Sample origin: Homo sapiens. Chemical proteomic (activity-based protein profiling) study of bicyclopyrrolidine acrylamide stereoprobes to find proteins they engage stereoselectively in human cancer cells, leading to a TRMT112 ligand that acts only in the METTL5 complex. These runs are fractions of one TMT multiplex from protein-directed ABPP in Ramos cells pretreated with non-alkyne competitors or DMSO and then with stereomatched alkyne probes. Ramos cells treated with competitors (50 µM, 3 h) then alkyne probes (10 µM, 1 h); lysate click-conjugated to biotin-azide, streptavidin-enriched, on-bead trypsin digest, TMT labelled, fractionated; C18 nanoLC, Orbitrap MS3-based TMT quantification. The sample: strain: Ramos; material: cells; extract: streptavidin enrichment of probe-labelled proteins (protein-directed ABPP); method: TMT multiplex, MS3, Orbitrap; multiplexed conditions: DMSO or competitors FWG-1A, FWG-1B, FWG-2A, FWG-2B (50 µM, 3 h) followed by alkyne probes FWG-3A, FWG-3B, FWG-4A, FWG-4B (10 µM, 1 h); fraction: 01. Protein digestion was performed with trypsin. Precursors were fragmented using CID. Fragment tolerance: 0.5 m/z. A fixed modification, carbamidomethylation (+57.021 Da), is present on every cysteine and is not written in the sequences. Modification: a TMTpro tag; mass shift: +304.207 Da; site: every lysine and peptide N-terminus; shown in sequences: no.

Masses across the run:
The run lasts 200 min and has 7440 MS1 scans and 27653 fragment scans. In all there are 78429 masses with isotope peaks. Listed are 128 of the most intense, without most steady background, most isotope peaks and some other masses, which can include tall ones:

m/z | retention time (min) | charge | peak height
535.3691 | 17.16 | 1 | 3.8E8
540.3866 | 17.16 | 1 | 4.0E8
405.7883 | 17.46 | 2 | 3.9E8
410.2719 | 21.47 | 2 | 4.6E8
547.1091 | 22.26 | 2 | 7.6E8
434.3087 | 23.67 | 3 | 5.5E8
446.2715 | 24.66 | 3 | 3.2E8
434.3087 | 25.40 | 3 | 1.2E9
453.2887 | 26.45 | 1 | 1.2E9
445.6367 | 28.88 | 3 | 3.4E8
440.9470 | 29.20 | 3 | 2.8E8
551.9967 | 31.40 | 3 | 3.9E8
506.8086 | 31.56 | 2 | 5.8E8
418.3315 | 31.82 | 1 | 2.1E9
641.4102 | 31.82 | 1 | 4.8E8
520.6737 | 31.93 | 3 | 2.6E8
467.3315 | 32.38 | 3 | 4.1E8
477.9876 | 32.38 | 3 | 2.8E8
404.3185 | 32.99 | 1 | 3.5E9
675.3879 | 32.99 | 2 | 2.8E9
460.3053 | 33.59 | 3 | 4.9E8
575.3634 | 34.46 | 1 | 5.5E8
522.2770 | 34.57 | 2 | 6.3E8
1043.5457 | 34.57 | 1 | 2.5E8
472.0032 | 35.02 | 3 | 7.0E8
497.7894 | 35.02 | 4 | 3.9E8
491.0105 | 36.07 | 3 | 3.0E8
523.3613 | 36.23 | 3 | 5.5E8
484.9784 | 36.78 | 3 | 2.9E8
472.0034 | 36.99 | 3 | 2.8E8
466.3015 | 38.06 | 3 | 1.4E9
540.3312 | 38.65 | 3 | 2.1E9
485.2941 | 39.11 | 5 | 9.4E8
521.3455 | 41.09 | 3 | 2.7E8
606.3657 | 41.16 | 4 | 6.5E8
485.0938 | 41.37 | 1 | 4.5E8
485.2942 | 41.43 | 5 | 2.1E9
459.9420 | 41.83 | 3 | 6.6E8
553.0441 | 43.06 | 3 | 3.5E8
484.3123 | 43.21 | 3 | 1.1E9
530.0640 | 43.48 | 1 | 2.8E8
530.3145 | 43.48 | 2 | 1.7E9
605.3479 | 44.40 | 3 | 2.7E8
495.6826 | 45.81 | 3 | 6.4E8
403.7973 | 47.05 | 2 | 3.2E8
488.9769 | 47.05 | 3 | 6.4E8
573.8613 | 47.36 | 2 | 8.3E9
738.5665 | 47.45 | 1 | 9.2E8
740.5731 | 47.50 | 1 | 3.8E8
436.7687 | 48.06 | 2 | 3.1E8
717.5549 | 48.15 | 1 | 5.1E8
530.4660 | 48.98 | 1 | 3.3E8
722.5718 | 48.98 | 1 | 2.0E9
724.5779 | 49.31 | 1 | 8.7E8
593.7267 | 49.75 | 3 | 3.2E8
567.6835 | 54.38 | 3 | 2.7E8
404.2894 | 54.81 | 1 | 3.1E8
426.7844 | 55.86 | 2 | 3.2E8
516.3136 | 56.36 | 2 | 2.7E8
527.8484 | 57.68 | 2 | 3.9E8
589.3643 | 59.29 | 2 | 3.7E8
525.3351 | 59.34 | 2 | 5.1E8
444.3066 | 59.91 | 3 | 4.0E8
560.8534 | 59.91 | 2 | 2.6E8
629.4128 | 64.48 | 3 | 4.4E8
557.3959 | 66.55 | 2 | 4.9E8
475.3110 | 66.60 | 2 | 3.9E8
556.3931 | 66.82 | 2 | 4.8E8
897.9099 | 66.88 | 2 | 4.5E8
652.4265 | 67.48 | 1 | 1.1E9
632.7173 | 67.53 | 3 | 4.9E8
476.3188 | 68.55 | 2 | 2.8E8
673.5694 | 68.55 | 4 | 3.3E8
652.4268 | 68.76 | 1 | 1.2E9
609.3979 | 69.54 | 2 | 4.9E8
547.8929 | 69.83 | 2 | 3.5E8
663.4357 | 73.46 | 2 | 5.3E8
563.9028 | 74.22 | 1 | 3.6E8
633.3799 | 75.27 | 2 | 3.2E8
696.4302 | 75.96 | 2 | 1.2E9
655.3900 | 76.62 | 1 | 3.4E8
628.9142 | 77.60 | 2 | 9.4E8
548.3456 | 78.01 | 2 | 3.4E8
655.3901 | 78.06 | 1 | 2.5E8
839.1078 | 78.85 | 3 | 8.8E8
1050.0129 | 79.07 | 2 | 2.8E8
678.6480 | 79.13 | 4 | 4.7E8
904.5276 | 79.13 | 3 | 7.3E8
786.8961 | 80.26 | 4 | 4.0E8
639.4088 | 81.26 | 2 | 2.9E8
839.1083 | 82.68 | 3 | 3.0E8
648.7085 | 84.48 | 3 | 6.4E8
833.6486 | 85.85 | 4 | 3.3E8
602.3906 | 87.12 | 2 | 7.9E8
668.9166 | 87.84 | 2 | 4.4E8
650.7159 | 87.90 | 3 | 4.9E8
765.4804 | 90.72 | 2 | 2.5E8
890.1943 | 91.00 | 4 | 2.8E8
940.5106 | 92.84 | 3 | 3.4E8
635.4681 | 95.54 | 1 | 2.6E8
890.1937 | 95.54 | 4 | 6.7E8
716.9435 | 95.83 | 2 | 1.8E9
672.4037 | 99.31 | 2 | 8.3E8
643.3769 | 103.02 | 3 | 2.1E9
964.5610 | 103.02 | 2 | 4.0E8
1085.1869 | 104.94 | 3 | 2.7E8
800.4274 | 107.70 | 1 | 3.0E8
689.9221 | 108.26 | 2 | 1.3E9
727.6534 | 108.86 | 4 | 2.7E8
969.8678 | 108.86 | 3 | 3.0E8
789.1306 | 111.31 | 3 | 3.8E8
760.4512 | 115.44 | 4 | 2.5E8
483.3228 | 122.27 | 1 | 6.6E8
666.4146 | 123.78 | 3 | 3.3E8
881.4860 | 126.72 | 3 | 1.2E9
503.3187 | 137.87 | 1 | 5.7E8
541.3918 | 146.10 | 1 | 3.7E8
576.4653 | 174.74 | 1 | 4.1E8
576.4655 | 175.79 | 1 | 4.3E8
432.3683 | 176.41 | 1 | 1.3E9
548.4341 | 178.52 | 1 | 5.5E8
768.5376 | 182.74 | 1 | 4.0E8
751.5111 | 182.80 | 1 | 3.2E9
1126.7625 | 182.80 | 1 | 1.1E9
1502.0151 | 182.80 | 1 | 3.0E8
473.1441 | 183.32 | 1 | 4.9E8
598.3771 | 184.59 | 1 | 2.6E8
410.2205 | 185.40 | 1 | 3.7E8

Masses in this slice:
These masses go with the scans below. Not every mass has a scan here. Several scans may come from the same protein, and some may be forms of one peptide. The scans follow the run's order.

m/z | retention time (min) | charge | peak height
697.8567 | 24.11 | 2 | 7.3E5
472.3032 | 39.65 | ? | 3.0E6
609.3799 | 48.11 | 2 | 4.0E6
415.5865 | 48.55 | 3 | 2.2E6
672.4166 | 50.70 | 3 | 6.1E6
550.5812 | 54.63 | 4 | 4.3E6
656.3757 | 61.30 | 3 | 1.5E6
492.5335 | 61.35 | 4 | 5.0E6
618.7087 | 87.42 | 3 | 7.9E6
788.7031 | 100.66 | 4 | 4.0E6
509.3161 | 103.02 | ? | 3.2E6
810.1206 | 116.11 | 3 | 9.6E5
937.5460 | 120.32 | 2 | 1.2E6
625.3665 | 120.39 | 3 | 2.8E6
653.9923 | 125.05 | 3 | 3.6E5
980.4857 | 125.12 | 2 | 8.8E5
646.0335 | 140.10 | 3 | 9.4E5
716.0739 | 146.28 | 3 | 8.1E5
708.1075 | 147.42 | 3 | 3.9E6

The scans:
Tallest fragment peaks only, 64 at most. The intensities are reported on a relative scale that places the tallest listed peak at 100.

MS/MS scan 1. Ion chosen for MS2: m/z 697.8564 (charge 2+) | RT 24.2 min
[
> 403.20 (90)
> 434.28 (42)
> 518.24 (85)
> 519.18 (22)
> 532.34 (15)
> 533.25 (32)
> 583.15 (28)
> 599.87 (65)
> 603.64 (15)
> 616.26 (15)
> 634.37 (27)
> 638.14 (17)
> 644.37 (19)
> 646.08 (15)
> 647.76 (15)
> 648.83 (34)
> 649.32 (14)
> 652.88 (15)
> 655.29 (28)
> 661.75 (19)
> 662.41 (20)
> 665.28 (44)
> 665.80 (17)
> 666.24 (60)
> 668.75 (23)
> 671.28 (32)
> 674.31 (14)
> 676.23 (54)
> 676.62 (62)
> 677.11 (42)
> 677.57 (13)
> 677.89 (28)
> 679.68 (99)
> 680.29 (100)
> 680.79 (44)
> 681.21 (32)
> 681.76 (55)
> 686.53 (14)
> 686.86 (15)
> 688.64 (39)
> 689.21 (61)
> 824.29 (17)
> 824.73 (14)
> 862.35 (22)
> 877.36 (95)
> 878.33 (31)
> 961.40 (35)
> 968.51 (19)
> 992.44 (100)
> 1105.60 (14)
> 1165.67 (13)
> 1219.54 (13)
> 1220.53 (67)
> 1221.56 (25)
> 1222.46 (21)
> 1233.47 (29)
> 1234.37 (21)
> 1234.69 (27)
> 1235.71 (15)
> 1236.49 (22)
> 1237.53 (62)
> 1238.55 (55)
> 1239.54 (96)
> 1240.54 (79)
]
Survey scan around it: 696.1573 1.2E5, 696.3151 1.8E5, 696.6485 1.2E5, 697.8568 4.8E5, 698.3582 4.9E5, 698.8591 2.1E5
Ion assignments: y3 = 403.20 | b1 = 434.28 | y4 = 518.24 | y4 13C = 519.18 | b2 = 533.25 | y5-NH3 or b3-H2O = 616.26 | b3 = 634.37 | p-H2O 2+ = 688.64 | y7 = 862.35 | b5 = 877.36 | b5 13C = 878.33 | y8 = 961.40 | b6 = 992.44 | b7 = 1105.60 | b8 = 1220.53 | b8 13C = 1221.56
Putative peptide: EVTQDDLDR
Estimated confidence: very strong, 99%

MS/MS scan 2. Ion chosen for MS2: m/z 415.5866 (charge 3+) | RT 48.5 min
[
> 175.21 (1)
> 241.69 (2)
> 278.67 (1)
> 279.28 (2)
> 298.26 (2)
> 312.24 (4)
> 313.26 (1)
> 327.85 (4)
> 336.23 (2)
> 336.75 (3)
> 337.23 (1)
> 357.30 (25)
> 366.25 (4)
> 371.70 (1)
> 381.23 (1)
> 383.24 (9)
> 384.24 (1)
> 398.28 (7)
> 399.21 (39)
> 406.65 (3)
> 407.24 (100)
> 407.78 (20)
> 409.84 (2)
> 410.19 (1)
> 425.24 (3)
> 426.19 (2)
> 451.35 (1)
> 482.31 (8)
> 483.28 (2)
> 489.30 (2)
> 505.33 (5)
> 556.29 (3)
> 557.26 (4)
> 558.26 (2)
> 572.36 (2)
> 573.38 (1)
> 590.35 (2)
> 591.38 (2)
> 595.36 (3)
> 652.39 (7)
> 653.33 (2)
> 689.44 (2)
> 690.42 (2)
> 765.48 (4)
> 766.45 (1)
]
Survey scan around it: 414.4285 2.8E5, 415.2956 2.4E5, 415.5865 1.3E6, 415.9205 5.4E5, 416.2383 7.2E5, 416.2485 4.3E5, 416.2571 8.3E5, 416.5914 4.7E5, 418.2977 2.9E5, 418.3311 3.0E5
Ion assignments: y2 = 312.24 | y3-H2O = 407.24 | y3 = 425.24 | y4 = 556.29 | b3 = 590.35
Putative peptide: ALTVMLHR
Estimated confidence: strong, 90%

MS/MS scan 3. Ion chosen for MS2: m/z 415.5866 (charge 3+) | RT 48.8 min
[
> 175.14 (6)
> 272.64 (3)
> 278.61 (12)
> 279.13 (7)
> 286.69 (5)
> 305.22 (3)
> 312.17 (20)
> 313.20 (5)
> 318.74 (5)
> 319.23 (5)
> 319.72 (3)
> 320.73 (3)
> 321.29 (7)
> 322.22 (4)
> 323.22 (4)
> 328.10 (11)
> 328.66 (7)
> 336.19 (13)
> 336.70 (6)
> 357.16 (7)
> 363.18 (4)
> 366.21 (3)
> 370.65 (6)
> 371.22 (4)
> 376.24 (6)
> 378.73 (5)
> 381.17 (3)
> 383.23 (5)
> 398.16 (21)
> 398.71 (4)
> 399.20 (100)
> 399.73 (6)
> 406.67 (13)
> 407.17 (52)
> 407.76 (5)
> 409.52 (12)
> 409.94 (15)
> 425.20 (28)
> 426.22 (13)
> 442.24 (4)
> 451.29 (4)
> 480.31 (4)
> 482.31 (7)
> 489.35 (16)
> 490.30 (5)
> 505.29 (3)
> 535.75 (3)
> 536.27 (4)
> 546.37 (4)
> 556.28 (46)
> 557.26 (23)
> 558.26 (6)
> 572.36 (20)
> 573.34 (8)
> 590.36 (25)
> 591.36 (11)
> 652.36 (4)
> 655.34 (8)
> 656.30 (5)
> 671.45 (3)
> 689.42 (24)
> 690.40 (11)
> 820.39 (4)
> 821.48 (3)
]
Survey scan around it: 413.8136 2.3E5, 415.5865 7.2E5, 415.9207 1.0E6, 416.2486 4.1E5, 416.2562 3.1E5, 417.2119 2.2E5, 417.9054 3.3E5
Same precursor as scan 2 and at about the same time. Recurring here: scan 2's b3, y2, y3 and y4.
Ion assignments: y1 = 175.14 | y4 2+ = 278.61 | y2 = 312.17 | y5 2+ = 328.10 | b4-H2O 2+ = 336.19 | b1 = 376.24 | y6 2+ = 378.73 | y3-H2O = 407.17 | p-H2O 3+ = 409.52 | y3 = 425.20 | b2 = 489.35 | b2 13C = 490.30 | b7 2+ = 535.75 | y4 = 556.28 | y4 13C = 557.26 | b3-H2O = 572.36 | b3-H2O 13C = 573.34 | b3 = 590.36 | b3 13C = 591.36 | y5 = 655.34 | b4-H2O = 671.45 | b4 = 689.42 | b4 13C = 690.40 | b5 = 820.39
Putative peptide: ALTVMLHR
Estimated confidence: very strong, 99%

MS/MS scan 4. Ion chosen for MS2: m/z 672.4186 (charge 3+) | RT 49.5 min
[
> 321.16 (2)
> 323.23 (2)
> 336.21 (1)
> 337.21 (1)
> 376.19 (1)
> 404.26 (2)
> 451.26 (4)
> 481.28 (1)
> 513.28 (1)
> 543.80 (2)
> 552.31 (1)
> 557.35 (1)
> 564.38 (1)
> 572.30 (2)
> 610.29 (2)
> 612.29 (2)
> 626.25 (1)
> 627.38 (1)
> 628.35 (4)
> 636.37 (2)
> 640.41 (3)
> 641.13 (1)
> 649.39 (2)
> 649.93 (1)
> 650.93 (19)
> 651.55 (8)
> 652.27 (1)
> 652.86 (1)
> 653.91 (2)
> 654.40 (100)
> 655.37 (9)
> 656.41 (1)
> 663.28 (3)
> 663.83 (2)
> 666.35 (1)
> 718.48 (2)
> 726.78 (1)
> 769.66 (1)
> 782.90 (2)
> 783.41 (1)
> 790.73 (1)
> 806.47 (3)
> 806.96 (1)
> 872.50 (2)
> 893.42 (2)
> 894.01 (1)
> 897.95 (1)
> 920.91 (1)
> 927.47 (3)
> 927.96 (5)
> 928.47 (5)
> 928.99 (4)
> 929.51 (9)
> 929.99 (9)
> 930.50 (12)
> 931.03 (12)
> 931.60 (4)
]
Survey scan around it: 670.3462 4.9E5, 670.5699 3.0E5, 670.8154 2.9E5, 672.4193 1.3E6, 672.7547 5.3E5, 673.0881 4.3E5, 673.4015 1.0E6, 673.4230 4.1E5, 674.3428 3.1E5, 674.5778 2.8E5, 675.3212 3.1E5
Ion assignments: y1 = 451.26 | b4 2+ = 543.80 | b3-H2O = 636.37 | b7-H2O 2+ = 640.41 | b7 2+ = 649.39 | b3 = 654.40 | b3 13C = 655.37 | y4 = 718.48 | y10 2+ = 806.47 | y7 = 929.51
Putative peptide: VSYKGPGPGIK
Estimated confidence: strong, 95%

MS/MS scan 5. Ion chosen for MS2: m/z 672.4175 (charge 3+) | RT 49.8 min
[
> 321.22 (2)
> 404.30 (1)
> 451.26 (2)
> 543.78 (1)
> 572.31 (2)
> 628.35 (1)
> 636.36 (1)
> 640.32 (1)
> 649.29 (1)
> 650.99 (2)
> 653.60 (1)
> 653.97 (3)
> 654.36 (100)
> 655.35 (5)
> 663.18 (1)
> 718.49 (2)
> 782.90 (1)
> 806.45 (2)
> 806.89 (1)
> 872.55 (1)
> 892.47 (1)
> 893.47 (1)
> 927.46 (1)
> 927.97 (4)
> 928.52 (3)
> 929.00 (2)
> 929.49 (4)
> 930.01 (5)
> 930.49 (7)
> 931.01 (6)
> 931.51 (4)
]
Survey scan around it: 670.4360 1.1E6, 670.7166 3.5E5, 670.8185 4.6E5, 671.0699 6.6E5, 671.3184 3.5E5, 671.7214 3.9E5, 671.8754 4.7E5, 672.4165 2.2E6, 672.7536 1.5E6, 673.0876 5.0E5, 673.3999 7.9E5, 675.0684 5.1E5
The same precursor as scan 4 and at about the same time. Shared peaks include that scan's b3, y1, y7 and y10 2+.
Ion assignments: y1 = 451.26 | b3 = 654.36 | b3 13C = 655.35 | y10 2+ = 806.45 | y6 = 872.55 | y7 = 929.49
Putative peptide: VSYKGPGPGIK
Estimated confidence: strong, 95%

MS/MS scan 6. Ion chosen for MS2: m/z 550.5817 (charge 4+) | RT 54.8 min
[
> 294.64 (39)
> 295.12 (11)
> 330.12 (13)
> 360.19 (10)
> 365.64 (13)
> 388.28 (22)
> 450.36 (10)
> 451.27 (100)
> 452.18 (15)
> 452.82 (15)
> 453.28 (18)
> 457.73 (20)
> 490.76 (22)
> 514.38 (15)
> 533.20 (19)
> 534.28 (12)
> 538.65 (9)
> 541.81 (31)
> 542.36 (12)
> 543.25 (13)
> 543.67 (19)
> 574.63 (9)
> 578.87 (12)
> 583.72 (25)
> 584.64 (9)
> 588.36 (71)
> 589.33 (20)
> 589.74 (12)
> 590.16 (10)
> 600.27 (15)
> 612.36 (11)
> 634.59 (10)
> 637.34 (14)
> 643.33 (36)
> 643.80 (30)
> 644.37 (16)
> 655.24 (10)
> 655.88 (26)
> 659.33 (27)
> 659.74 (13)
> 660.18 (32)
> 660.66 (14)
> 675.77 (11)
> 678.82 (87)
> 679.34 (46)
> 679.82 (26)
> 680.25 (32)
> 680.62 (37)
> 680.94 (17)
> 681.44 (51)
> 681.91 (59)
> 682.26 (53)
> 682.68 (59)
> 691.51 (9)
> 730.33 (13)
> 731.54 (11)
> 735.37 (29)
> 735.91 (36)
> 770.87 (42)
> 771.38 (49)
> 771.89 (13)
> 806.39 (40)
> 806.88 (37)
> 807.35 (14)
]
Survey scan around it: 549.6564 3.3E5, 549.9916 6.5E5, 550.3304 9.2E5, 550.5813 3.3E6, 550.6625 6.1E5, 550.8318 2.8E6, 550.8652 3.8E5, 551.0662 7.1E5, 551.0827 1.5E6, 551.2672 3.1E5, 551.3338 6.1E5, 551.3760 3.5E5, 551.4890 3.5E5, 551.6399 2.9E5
Ion assignments: y1 = 451.27 | y1 13C = 452.18 | y6 2+ = 457.73 | b5 2+ = 578.87 | y2 = 588.36 | y2 13C = 589.33 | b6 2+ = 643.33 | y3 = 659.33 | b7 2+ = 678.82 | y4 = 730.33 | b8 2+ = 735.91 | b9 2+ = 771.38 | b10 2+ = 806.39
Putative peptide: KSNFAEALAAHK
Estimated confidence: very strong, 99%

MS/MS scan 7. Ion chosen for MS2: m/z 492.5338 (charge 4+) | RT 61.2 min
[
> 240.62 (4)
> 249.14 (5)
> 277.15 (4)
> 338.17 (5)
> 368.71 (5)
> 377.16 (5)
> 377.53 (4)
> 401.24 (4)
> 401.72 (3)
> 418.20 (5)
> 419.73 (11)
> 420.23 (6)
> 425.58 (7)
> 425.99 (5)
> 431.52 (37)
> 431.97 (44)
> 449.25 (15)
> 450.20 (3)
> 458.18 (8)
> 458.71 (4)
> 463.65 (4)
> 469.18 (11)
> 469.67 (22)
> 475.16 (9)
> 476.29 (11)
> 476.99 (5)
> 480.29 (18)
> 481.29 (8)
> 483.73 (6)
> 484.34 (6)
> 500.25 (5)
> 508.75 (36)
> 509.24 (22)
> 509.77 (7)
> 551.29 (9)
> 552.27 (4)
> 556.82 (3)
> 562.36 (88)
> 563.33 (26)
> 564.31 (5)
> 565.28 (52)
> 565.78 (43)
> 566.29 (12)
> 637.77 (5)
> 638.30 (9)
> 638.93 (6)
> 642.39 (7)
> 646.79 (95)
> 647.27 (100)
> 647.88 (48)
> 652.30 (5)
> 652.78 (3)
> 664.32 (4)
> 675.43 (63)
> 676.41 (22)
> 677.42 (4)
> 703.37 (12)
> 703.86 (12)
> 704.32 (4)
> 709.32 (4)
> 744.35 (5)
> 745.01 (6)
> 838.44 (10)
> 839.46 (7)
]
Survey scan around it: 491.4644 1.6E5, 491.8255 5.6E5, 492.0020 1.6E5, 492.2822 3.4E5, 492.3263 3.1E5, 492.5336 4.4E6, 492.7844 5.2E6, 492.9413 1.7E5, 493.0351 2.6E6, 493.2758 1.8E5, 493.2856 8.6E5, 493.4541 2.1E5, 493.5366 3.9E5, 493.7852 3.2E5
Ion assignments: y7 2+ = 401.24 | b5 2+ = 419.73 | y11 3+ = 431.97 | b2 = 449.25 | b2 13C = 450.20 | b6 2+ = 476.29 | y4 = 480.29 | y9 2+ = 508.75 | y5 = 551.29 | y5 13C = 552.27 | b3 = 562.36 | b3 13C = 563.33 | y10 2+ = 565.28 | y11-NH3 2+ or y11-H2O 2+ = 638.30 | y11 2+ = 647.27 | y6 = 664.32 | b4 = 675.43 | b4 13C = 676.41 | y12 2+ = 703.37 | b5 = 838.44 | b5 13C = 839.46
Putative peptide: SGLIYLTNHIAPHAR
Estimated confidence: very strong, 99%

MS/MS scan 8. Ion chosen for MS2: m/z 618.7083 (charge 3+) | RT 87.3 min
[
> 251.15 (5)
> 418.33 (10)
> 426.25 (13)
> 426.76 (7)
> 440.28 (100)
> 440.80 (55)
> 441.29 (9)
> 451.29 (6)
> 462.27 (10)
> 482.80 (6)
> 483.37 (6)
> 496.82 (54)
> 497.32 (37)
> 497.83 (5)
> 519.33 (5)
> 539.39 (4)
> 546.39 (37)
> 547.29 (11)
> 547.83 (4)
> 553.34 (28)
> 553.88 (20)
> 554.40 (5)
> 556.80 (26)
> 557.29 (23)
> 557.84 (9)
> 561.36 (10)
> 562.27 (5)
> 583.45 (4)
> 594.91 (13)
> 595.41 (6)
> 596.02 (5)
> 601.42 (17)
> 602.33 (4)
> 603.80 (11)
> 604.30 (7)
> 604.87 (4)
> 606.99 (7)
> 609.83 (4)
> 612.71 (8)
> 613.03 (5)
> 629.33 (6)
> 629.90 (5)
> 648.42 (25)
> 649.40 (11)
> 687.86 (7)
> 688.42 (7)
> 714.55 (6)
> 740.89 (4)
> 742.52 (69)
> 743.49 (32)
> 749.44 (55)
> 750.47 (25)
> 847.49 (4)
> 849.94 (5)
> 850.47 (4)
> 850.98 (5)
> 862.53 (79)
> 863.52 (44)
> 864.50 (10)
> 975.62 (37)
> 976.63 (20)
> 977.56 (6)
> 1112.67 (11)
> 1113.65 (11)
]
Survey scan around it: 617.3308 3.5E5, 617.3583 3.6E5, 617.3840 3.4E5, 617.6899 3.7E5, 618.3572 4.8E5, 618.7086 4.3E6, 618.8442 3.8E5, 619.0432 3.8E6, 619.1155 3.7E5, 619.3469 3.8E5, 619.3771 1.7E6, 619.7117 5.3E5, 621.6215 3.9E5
Ion assignments: b1 = 418.33 | b5 2+ = 440.28 | y4 = 462.27 | b6 2+ = 496.82 | b2 = 546.39 | b2 13C = 547.29 | y10-H2O 2+ = 547.83 | b7 2+ = 553.34 | y10 2+ = 556.80 | y5 = 561.36 | y5 13C = 562.27 | b8-H2O 2+ = 594.91 | b8 2+ = 603.80 | y6 = 648.42 | y6 13C = 649.40 | a4 = 714.55 | b4 = 742.52 | b4 13C = 743.49 | y7 = 749.44 | y7 13C = 750.47 | y8 = 862.53 | y8 13C = 863.52 | y9 = 975.62 | y9 13C = 976.63 | y10 = 1112.67
Putative peptide: IQPVHILTSVSSLR
Estimated confidence: very strong, 99%

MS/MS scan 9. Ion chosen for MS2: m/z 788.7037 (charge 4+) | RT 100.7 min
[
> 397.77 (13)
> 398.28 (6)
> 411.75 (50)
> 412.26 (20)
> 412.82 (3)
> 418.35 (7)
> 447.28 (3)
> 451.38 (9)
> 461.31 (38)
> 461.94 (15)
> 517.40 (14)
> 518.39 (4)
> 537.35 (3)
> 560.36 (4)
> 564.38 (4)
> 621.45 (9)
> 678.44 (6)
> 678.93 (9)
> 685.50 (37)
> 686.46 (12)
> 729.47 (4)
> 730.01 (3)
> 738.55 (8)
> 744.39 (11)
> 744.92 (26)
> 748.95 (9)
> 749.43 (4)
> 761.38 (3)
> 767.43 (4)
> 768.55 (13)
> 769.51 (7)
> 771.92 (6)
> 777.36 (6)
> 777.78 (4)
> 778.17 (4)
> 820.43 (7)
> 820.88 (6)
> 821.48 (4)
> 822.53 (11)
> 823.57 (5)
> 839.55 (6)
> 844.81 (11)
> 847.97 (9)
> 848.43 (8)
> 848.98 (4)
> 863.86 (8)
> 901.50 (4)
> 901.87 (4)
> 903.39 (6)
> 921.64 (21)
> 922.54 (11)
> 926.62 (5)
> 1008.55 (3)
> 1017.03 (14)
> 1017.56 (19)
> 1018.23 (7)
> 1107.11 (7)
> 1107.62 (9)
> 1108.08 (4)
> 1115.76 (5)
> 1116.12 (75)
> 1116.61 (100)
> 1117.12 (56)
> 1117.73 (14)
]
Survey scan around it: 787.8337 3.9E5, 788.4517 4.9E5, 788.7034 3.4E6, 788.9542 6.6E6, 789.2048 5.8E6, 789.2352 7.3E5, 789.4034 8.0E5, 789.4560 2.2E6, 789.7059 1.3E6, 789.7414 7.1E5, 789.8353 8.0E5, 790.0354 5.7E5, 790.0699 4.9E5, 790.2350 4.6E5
Ion assignments: b5 2+ = 411.75 | b1 = 418.35 | y1 = 451.38 | b6 2+ = 461.31 | b2 = 517.40 | b2 13C = 518.39 | y2 = 564.38 | y3 = 621.45 | b4 = 685.50 | b4 13C = 686.46 | b11 2+ = 729.47 | y12 2+ = 748.95 | y4 = 768.55 | y4 13C = 769.51 | b5 = 822.53 | b5 13C = 823.57 | y5 = 839.55 | b22 3+ = 844.81 | y14 2+ = 847.97 | b6 = 921.64 | b6 13C = 922.54 | y6 = 926.62 | y17 2+ = 1017.56 | y19 2+ = 1116.12
Putative peptide: IVPAHVPTPIQPTFGGATHSAFGLK
Estimated confidence: very strong, 99%

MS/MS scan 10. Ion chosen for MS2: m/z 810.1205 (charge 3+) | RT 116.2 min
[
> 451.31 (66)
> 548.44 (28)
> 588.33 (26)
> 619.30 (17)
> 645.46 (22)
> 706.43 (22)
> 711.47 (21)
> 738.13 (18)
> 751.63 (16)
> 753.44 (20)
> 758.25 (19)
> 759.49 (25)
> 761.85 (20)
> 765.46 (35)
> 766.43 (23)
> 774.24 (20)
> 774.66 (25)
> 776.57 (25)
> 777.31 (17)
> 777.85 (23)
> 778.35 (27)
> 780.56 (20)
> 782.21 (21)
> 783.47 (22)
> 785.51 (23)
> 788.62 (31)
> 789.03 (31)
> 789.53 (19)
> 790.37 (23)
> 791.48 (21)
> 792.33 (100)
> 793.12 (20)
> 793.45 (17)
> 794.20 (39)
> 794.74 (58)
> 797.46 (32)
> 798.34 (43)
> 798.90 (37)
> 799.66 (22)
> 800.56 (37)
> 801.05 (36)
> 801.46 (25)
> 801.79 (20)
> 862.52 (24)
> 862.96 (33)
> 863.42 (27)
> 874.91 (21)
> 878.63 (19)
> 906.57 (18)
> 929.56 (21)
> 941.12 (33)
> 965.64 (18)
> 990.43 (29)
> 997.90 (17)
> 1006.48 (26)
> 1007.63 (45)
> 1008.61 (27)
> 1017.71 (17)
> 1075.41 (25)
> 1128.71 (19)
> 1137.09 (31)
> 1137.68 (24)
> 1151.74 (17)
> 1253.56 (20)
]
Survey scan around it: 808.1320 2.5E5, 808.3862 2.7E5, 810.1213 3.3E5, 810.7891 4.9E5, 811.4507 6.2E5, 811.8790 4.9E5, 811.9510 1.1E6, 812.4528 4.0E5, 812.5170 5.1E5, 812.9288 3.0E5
Ion assignments: y1 = 451.31 | y2 = 588.33 | y3 = 645.46 | b11 2+ = 711.47 | y4 = 759.49 | b12 2+ = 761.85 | b4 = 765.46 | b5 = 878.63 | y5 = 906.57 | b6 = 965.64 | y16 2+ = 1006.48 | y6 = 1007.63 | y6 13C = 1008.61 | b8 = 1151.74
Putative peptide: IFSLLSGEGNVTFNGHK
Estimated confidence: very strong, 99%

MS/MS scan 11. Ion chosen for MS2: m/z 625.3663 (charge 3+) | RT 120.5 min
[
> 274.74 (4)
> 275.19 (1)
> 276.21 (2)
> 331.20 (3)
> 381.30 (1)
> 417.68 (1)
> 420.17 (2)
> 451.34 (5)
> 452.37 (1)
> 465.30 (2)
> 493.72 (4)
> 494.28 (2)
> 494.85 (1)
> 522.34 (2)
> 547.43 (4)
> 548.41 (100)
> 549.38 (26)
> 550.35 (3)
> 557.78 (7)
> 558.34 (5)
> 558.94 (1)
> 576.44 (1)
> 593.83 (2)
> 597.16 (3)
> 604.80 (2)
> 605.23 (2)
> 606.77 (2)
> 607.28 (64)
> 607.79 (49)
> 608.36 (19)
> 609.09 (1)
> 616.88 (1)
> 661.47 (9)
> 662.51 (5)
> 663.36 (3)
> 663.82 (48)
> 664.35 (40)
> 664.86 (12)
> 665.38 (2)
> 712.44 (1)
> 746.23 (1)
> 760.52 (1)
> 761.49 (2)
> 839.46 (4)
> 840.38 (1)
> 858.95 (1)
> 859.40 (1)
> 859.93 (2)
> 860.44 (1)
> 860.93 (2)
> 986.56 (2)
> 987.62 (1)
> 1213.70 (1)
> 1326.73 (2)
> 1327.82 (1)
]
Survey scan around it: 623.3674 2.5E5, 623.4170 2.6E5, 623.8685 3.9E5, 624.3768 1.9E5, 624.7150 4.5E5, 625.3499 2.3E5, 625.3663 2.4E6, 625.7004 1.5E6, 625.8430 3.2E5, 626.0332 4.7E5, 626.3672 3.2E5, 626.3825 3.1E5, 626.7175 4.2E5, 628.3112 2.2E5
Ion assignments: y2 2+ = 274.74 | y3 2+ = 331.20 | y1 = 451.34 | b5 2+ = 493.72 | y2 = 548.41 | y2 13C = 549.38 | b6 2+ = 557.78 | b7 2+ = 607.28 | y3 = 661.47 | b8 2+ = 663.82 | b4 = 839.46 | b4 13C = 840.38 | b5 = 986.56 | b5 13C = 987.62 | b7 = 1213.70 | b8 = 1326.73 | b8 13C = 1327.82
Putative peptide: FQCVFQVLPK
Estimated confidence: very strong, 99%

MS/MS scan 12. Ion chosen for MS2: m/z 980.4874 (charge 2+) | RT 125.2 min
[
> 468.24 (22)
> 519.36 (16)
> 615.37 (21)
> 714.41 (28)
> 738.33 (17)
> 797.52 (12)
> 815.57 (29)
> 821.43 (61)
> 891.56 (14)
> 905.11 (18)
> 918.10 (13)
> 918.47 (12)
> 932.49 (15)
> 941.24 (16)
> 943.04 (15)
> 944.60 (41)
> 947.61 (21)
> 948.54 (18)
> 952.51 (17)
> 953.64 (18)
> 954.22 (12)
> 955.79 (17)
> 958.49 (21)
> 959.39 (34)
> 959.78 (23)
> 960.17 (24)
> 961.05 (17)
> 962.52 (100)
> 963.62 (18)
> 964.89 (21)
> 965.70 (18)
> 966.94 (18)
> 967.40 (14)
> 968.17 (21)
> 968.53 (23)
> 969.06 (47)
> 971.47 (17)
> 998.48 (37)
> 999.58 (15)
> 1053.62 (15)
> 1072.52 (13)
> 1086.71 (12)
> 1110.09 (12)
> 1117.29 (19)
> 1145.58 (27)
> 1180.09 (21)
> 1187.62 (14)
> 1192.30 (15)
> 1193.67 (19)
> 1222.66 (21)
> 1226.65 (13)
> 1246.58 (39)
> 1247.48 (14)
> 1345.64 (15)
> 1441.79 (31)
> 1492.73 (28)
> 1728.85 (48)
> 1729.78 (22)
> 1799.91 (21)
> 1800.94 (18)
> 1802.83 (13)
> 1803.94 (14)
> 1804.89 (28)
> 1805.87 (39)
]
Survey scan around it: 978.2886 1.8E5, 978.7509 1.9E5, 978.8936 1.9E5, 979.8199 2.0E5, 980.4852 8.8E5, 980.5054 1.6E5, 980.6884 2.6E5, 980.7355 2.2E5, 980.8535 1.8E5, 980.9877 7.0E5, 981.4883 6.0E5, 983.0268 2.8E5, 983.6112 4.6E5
Ion assignments: b1 = 468.24 | b2 = 615.37 | b3 = 714.41 | y6 = 738.33 | b4-H2O = 797.52 | b4 = 815.57 | b5-H2O = 944.60 | b5 = 962.52 | b5 13C = 963.62 | p-H2O 2+ = 971.47 | y8 = 998.48 | y8 13C = 999.58 | y9 = 1145.58 | b7 = 1222.66 | y10 = 1246.58 | y10 13C = 1247.48 | y11 = 1345.64 | y12 = 1492.73 | b11 = 1728.85 | b11 13C = 1729.78
Putative peptide: YFVTFPYPYMN(+0.98)GR
Estimated confidence: strong, 95%

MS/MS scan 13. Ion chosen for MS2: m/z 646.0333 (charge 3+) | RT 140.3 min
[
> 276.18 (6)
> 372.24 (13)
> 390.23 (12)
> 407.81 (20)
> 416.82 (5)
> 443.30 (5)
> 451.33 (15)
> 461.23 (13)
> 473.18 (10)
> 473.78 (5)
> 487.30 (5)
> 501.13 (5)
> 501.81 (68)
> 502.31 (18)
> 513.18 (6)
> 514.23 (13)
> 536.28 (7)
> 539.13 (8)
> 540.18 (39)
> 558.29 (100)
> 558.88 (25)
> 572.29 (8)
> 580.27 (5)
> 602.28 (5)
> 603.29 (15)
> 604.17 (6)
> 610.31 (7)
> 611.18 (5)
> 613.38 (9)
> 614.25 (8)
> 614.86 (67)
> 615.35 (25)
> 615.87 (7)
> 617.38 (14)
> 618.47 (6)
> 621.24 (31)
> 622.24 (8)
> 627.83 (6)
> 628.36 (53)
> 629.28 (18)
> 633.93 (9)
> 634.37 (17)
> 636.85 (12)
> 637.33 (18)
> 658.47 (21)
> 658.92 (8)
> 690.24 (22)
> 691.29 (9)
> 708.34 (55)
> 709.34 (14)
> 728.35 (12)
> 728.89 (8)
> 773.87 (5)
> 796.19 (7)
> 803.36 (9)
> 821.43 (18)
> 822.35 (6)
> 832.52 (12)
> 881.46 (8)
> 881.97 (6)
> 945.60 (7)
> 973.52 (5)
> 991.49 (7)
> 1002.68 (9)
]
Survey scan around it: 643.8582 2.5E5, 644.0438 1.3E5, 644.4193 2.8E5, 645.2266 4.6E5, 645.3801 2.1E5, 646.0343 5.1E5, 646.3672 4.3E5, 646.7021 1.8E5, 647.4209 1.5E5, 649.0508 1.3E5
Ion assignments: y2 = 276.18 | y3-H2O = 372.24 | y3 = 390.23 | y4-H2O = 443.30 | y4 = 461.23 | b7 2+ = 501.81 | b8 2+ = 558.29 | y5-H2O = 603.29 | y5-H2O 13C = 604.17 | b9 2+ = 614.86 | y5 = 621.24 | y5 13C = 622.24 | b10 2+ = 658.47 | y6-H2O = 690.24 | y6-H2O 13C = 691.29 | y6 = 708.34 | y6 13C = 709.34 | y7 = 821.43 | y7 13C = 822.35 | b5 = 832.52 | b14 2+ = 881.46 | b6 = 945.60 | y9-H2O = 973.52 | y9 = 991.49 | b7 = 1002.68
Putative peptide: EILTALGLLSCANTR
Estimated confidence: very strong, 99%

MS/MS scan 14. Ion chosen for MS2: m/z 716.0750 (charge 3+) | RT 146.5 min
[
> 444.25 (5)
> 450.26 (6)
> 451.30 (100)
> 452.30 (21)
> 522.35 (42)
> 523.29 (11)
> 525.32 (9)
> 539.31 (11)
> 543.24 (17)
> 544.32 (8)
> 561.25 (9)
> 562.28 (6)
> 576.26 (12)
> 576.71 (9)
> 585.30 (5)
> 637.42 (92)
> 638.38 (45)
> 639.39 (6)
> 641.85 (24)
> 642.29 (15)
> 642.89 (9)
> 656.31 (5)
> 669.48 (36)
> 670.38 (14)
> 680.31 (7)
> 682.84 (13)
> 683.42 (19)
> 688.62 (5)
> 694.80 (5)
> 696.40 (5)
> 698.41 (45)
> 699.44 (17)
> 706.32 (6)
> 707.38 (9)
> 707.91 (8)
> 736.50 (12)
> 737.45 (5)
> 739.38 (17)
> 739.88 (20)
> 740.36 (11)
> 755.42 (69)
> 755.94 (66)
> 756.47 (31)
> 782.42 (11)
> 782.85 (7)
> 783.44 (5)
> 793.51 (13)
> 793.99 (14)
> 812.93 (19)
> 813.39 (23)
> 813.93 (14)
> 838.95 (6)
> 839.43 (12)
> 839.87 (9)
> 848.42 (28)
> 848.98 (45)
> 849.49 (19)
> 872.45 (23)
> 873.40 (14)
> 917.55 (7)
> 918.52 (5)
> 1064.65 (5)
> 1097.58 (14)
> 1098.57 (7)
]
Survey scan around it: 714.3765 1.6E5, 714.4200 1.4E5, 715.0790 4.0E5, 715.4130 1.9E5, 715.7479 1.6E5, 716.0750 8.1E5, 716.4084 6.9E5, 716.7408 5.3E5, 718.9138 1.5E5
Ion assignments: -
Putative peptide: unassigned

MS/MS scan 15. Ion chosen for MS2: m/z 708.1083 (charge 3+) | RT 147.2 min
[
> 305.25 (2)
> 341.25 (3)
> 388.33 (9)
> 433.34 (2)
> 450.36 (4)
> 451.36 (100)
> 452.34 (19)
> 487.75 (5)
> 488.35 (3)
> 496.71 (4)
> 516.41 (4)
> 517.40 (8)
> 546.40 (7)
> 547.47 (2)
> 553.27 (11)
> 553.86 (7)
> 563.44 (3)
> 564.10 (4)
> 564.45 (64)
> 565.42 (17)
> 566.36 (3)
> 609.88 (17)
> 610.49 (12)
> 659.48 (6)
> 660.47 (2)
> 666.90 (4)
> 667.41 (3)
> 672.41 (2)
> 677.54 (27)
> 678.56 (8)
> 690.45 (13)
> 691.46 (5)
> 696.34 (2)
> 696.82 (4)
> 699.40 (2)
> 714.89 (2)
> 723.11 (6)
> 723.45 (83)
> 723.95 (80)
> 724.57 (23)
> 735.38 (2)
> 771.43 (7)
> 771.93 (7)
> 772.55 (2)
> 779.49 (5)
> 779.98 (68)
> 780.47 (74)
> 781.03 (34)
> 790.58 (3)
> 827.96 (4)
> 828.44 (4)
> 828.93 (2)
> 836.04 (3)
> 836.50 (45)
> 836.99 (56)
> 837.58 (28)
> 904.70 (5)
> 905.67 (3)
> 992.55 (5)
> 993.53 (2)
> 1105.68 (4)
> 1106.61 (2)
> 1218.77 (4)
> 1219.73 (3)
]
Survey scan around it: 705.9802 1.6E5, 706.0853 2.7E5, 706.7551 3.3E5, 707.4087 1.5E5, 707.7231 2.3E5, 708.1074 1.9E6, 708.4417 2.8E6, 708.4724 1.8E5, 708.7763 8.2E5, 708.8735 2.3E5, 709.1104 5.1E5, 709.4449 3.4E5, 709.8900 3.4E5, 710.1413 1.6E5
Ion assignments: y1-H2O = 433.34 | y1 = 451.36 | y1 13C = 452.34 | y2-H2O = 546.40 | b8 2+ = 553.27 | y2 = 564.45 | y2 13C = 565.42 | b9 2+ = 609.88 | y3-H2O = 659.48 | y3-H2O 13C = 660.47 | b10 2+ = 666.90 | y3 = 677.54 | y3 13C = 678.56 | b11 2+ = 723.45 | b4 = 735.38 | b12 2+ = 779.98 | y4 = 790.58 | b13 2+ = 836.99 | y5 = 904.70 | y5 13C = 905.67 | b7 = 992.55 | b7 13C = 993.53 | b8 = 1105.68 | b8 13C = 1106.61 | b9 = 1218.77 | b9 13C = 1219.73
Putative peptide: SNTQGSILINLLLK
Estimated confidence: very strong, 99%

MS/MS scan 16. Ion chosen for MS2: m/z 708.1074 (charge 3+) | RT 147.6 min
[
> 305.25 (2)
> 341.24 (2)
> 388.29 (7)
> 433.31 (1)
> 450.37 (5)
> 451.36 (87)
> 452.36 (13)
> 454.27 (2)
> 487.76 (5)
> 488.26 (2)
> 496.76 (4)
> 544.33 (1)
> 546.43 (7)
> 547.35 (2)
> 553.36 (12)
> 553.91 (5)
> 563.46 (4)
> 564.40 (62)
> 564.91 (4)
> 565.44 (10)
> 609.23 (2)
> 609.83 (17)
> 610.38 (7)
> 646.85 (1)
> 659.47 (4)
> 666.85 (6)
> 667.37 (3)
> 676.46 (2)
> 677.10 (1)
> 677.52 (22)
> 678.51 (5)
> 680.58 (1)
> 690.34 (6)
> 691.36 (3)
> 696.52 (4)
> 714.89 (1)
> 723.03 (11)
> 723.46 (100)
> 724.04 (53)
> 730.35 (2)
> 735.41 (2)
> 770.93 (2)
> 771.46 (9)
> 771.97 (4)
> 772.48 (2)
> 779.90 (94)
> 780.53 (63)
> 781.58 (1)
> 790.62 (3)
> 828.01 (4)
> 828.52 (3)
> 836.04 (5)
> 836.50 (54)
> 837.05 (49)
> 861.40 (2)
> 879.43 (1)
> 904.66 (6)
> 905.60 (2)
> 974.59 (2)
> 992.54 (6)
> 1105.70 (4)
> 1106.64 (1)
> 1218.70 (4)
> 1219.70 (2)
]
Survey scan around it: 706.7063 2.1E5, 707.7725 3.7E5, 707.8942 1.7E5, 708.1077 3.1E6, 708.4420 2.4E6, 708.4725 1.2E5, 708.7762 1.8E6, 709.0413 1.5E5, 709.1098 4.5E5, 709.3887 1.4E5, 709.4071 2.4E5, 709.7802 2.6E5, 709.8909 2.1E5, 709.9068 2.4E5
The same precursor as scan 15 and at about the same time. Shared peaks include that scan's b11 2+, b12 2+, b13 2+, y1, y2, y3, y4 and y5.
Ion assignments: y1 = 451.36 | y1 13C = 452.36 | b7-H2O 2+ = 487.76 | b7 2+ = 496.76 | y2-H2O = 546.43 | y2-H2O 13C = 547.35 | b8 2+ = 553.36 | y2 = 564.40 | b9 2+ = 609.83 | y3-H2O = 659.47 | b10 2+ = 666.85 | y3 = 677.52 | y3 13C = 678.51 | b11 2+ = 723.46 | b4 = 735.41 | b12 2+ = 779.90 | y4 = 790.62 | b13 2+ = 836.50 | y5 = 904.66 | y5 13C = 905.60 | b7 = 992.54 | b8 = 1105.70 | b8 13C = 1106.64 | b9 = 1218.70 | b9 13C = 1219.70
Putative peptide: SNTQGSILINLLLK
Estimated confidence: very strong, 99%

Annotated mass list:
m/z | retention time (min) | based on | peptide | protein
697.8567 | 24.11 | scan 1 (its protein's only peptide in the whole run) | EVTQDDLDR | MED26 (rests on one peptide)
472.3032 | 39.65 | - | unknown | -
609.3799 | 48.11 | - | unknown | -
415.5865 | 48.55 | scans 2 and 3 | ALTVMLHR | ATRIP
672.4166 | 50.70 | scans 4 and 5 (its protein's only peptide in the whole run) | VSYKGPGPGIK | ST6GAL1 (rests on one peptide)
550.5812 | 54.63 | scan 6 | KSNFAEALAAHK | P4HB
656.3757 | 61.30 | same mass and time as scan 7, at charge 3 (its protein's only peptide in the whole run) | SGLIYLTNHIAPHAR | IKZF1 (rests on one peptide)
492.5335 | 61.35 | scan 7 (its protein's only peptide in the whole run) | SGLIYLTNHIAPHAR | IKZF1 (rests on one peptide)
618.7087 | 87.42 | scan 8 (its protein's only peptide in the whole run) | IQPVHILTSVSSLR | EZH2 (rests on one peptide)
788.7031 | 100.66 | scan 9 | IVPAHVPTPIQPTFGGATHSAFGLK | POM121C (or a close relative)
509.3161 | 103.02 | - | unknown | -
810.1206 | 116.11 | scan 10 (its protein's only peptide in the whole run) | IFSLLSGEGNVTFNGHK | WDR3 (rests on one peptide)
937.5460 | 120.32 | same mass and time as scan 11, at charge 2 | FQCVFQVLPK | ATRIP
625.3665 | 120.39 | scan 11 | FQCVFQVLPK | ATRIP
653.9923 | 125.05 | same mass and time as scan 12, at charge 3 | YFVTFPYPYMN(+0.98)GR | LARS1
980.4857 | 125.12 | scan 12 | YFVTFPYPYMN(+0.98)GR | LARS1
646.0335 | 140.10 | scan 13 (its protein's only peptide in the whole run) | EILTALGLLSCANTR | ABCG1 (rests on one peptide)
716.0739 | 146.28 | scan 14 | unknown | -
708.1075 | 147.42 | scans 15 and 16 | SNTQGSILINLLLK | ATRIP

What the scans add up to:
- Scans 2, 3, 11, 15 and 16: 3 peptides of ATR-interacting protein (ATRIP, Q8WXE1). These scans cover residues 305-318, 583-592 and 689-696 of its 791 residues.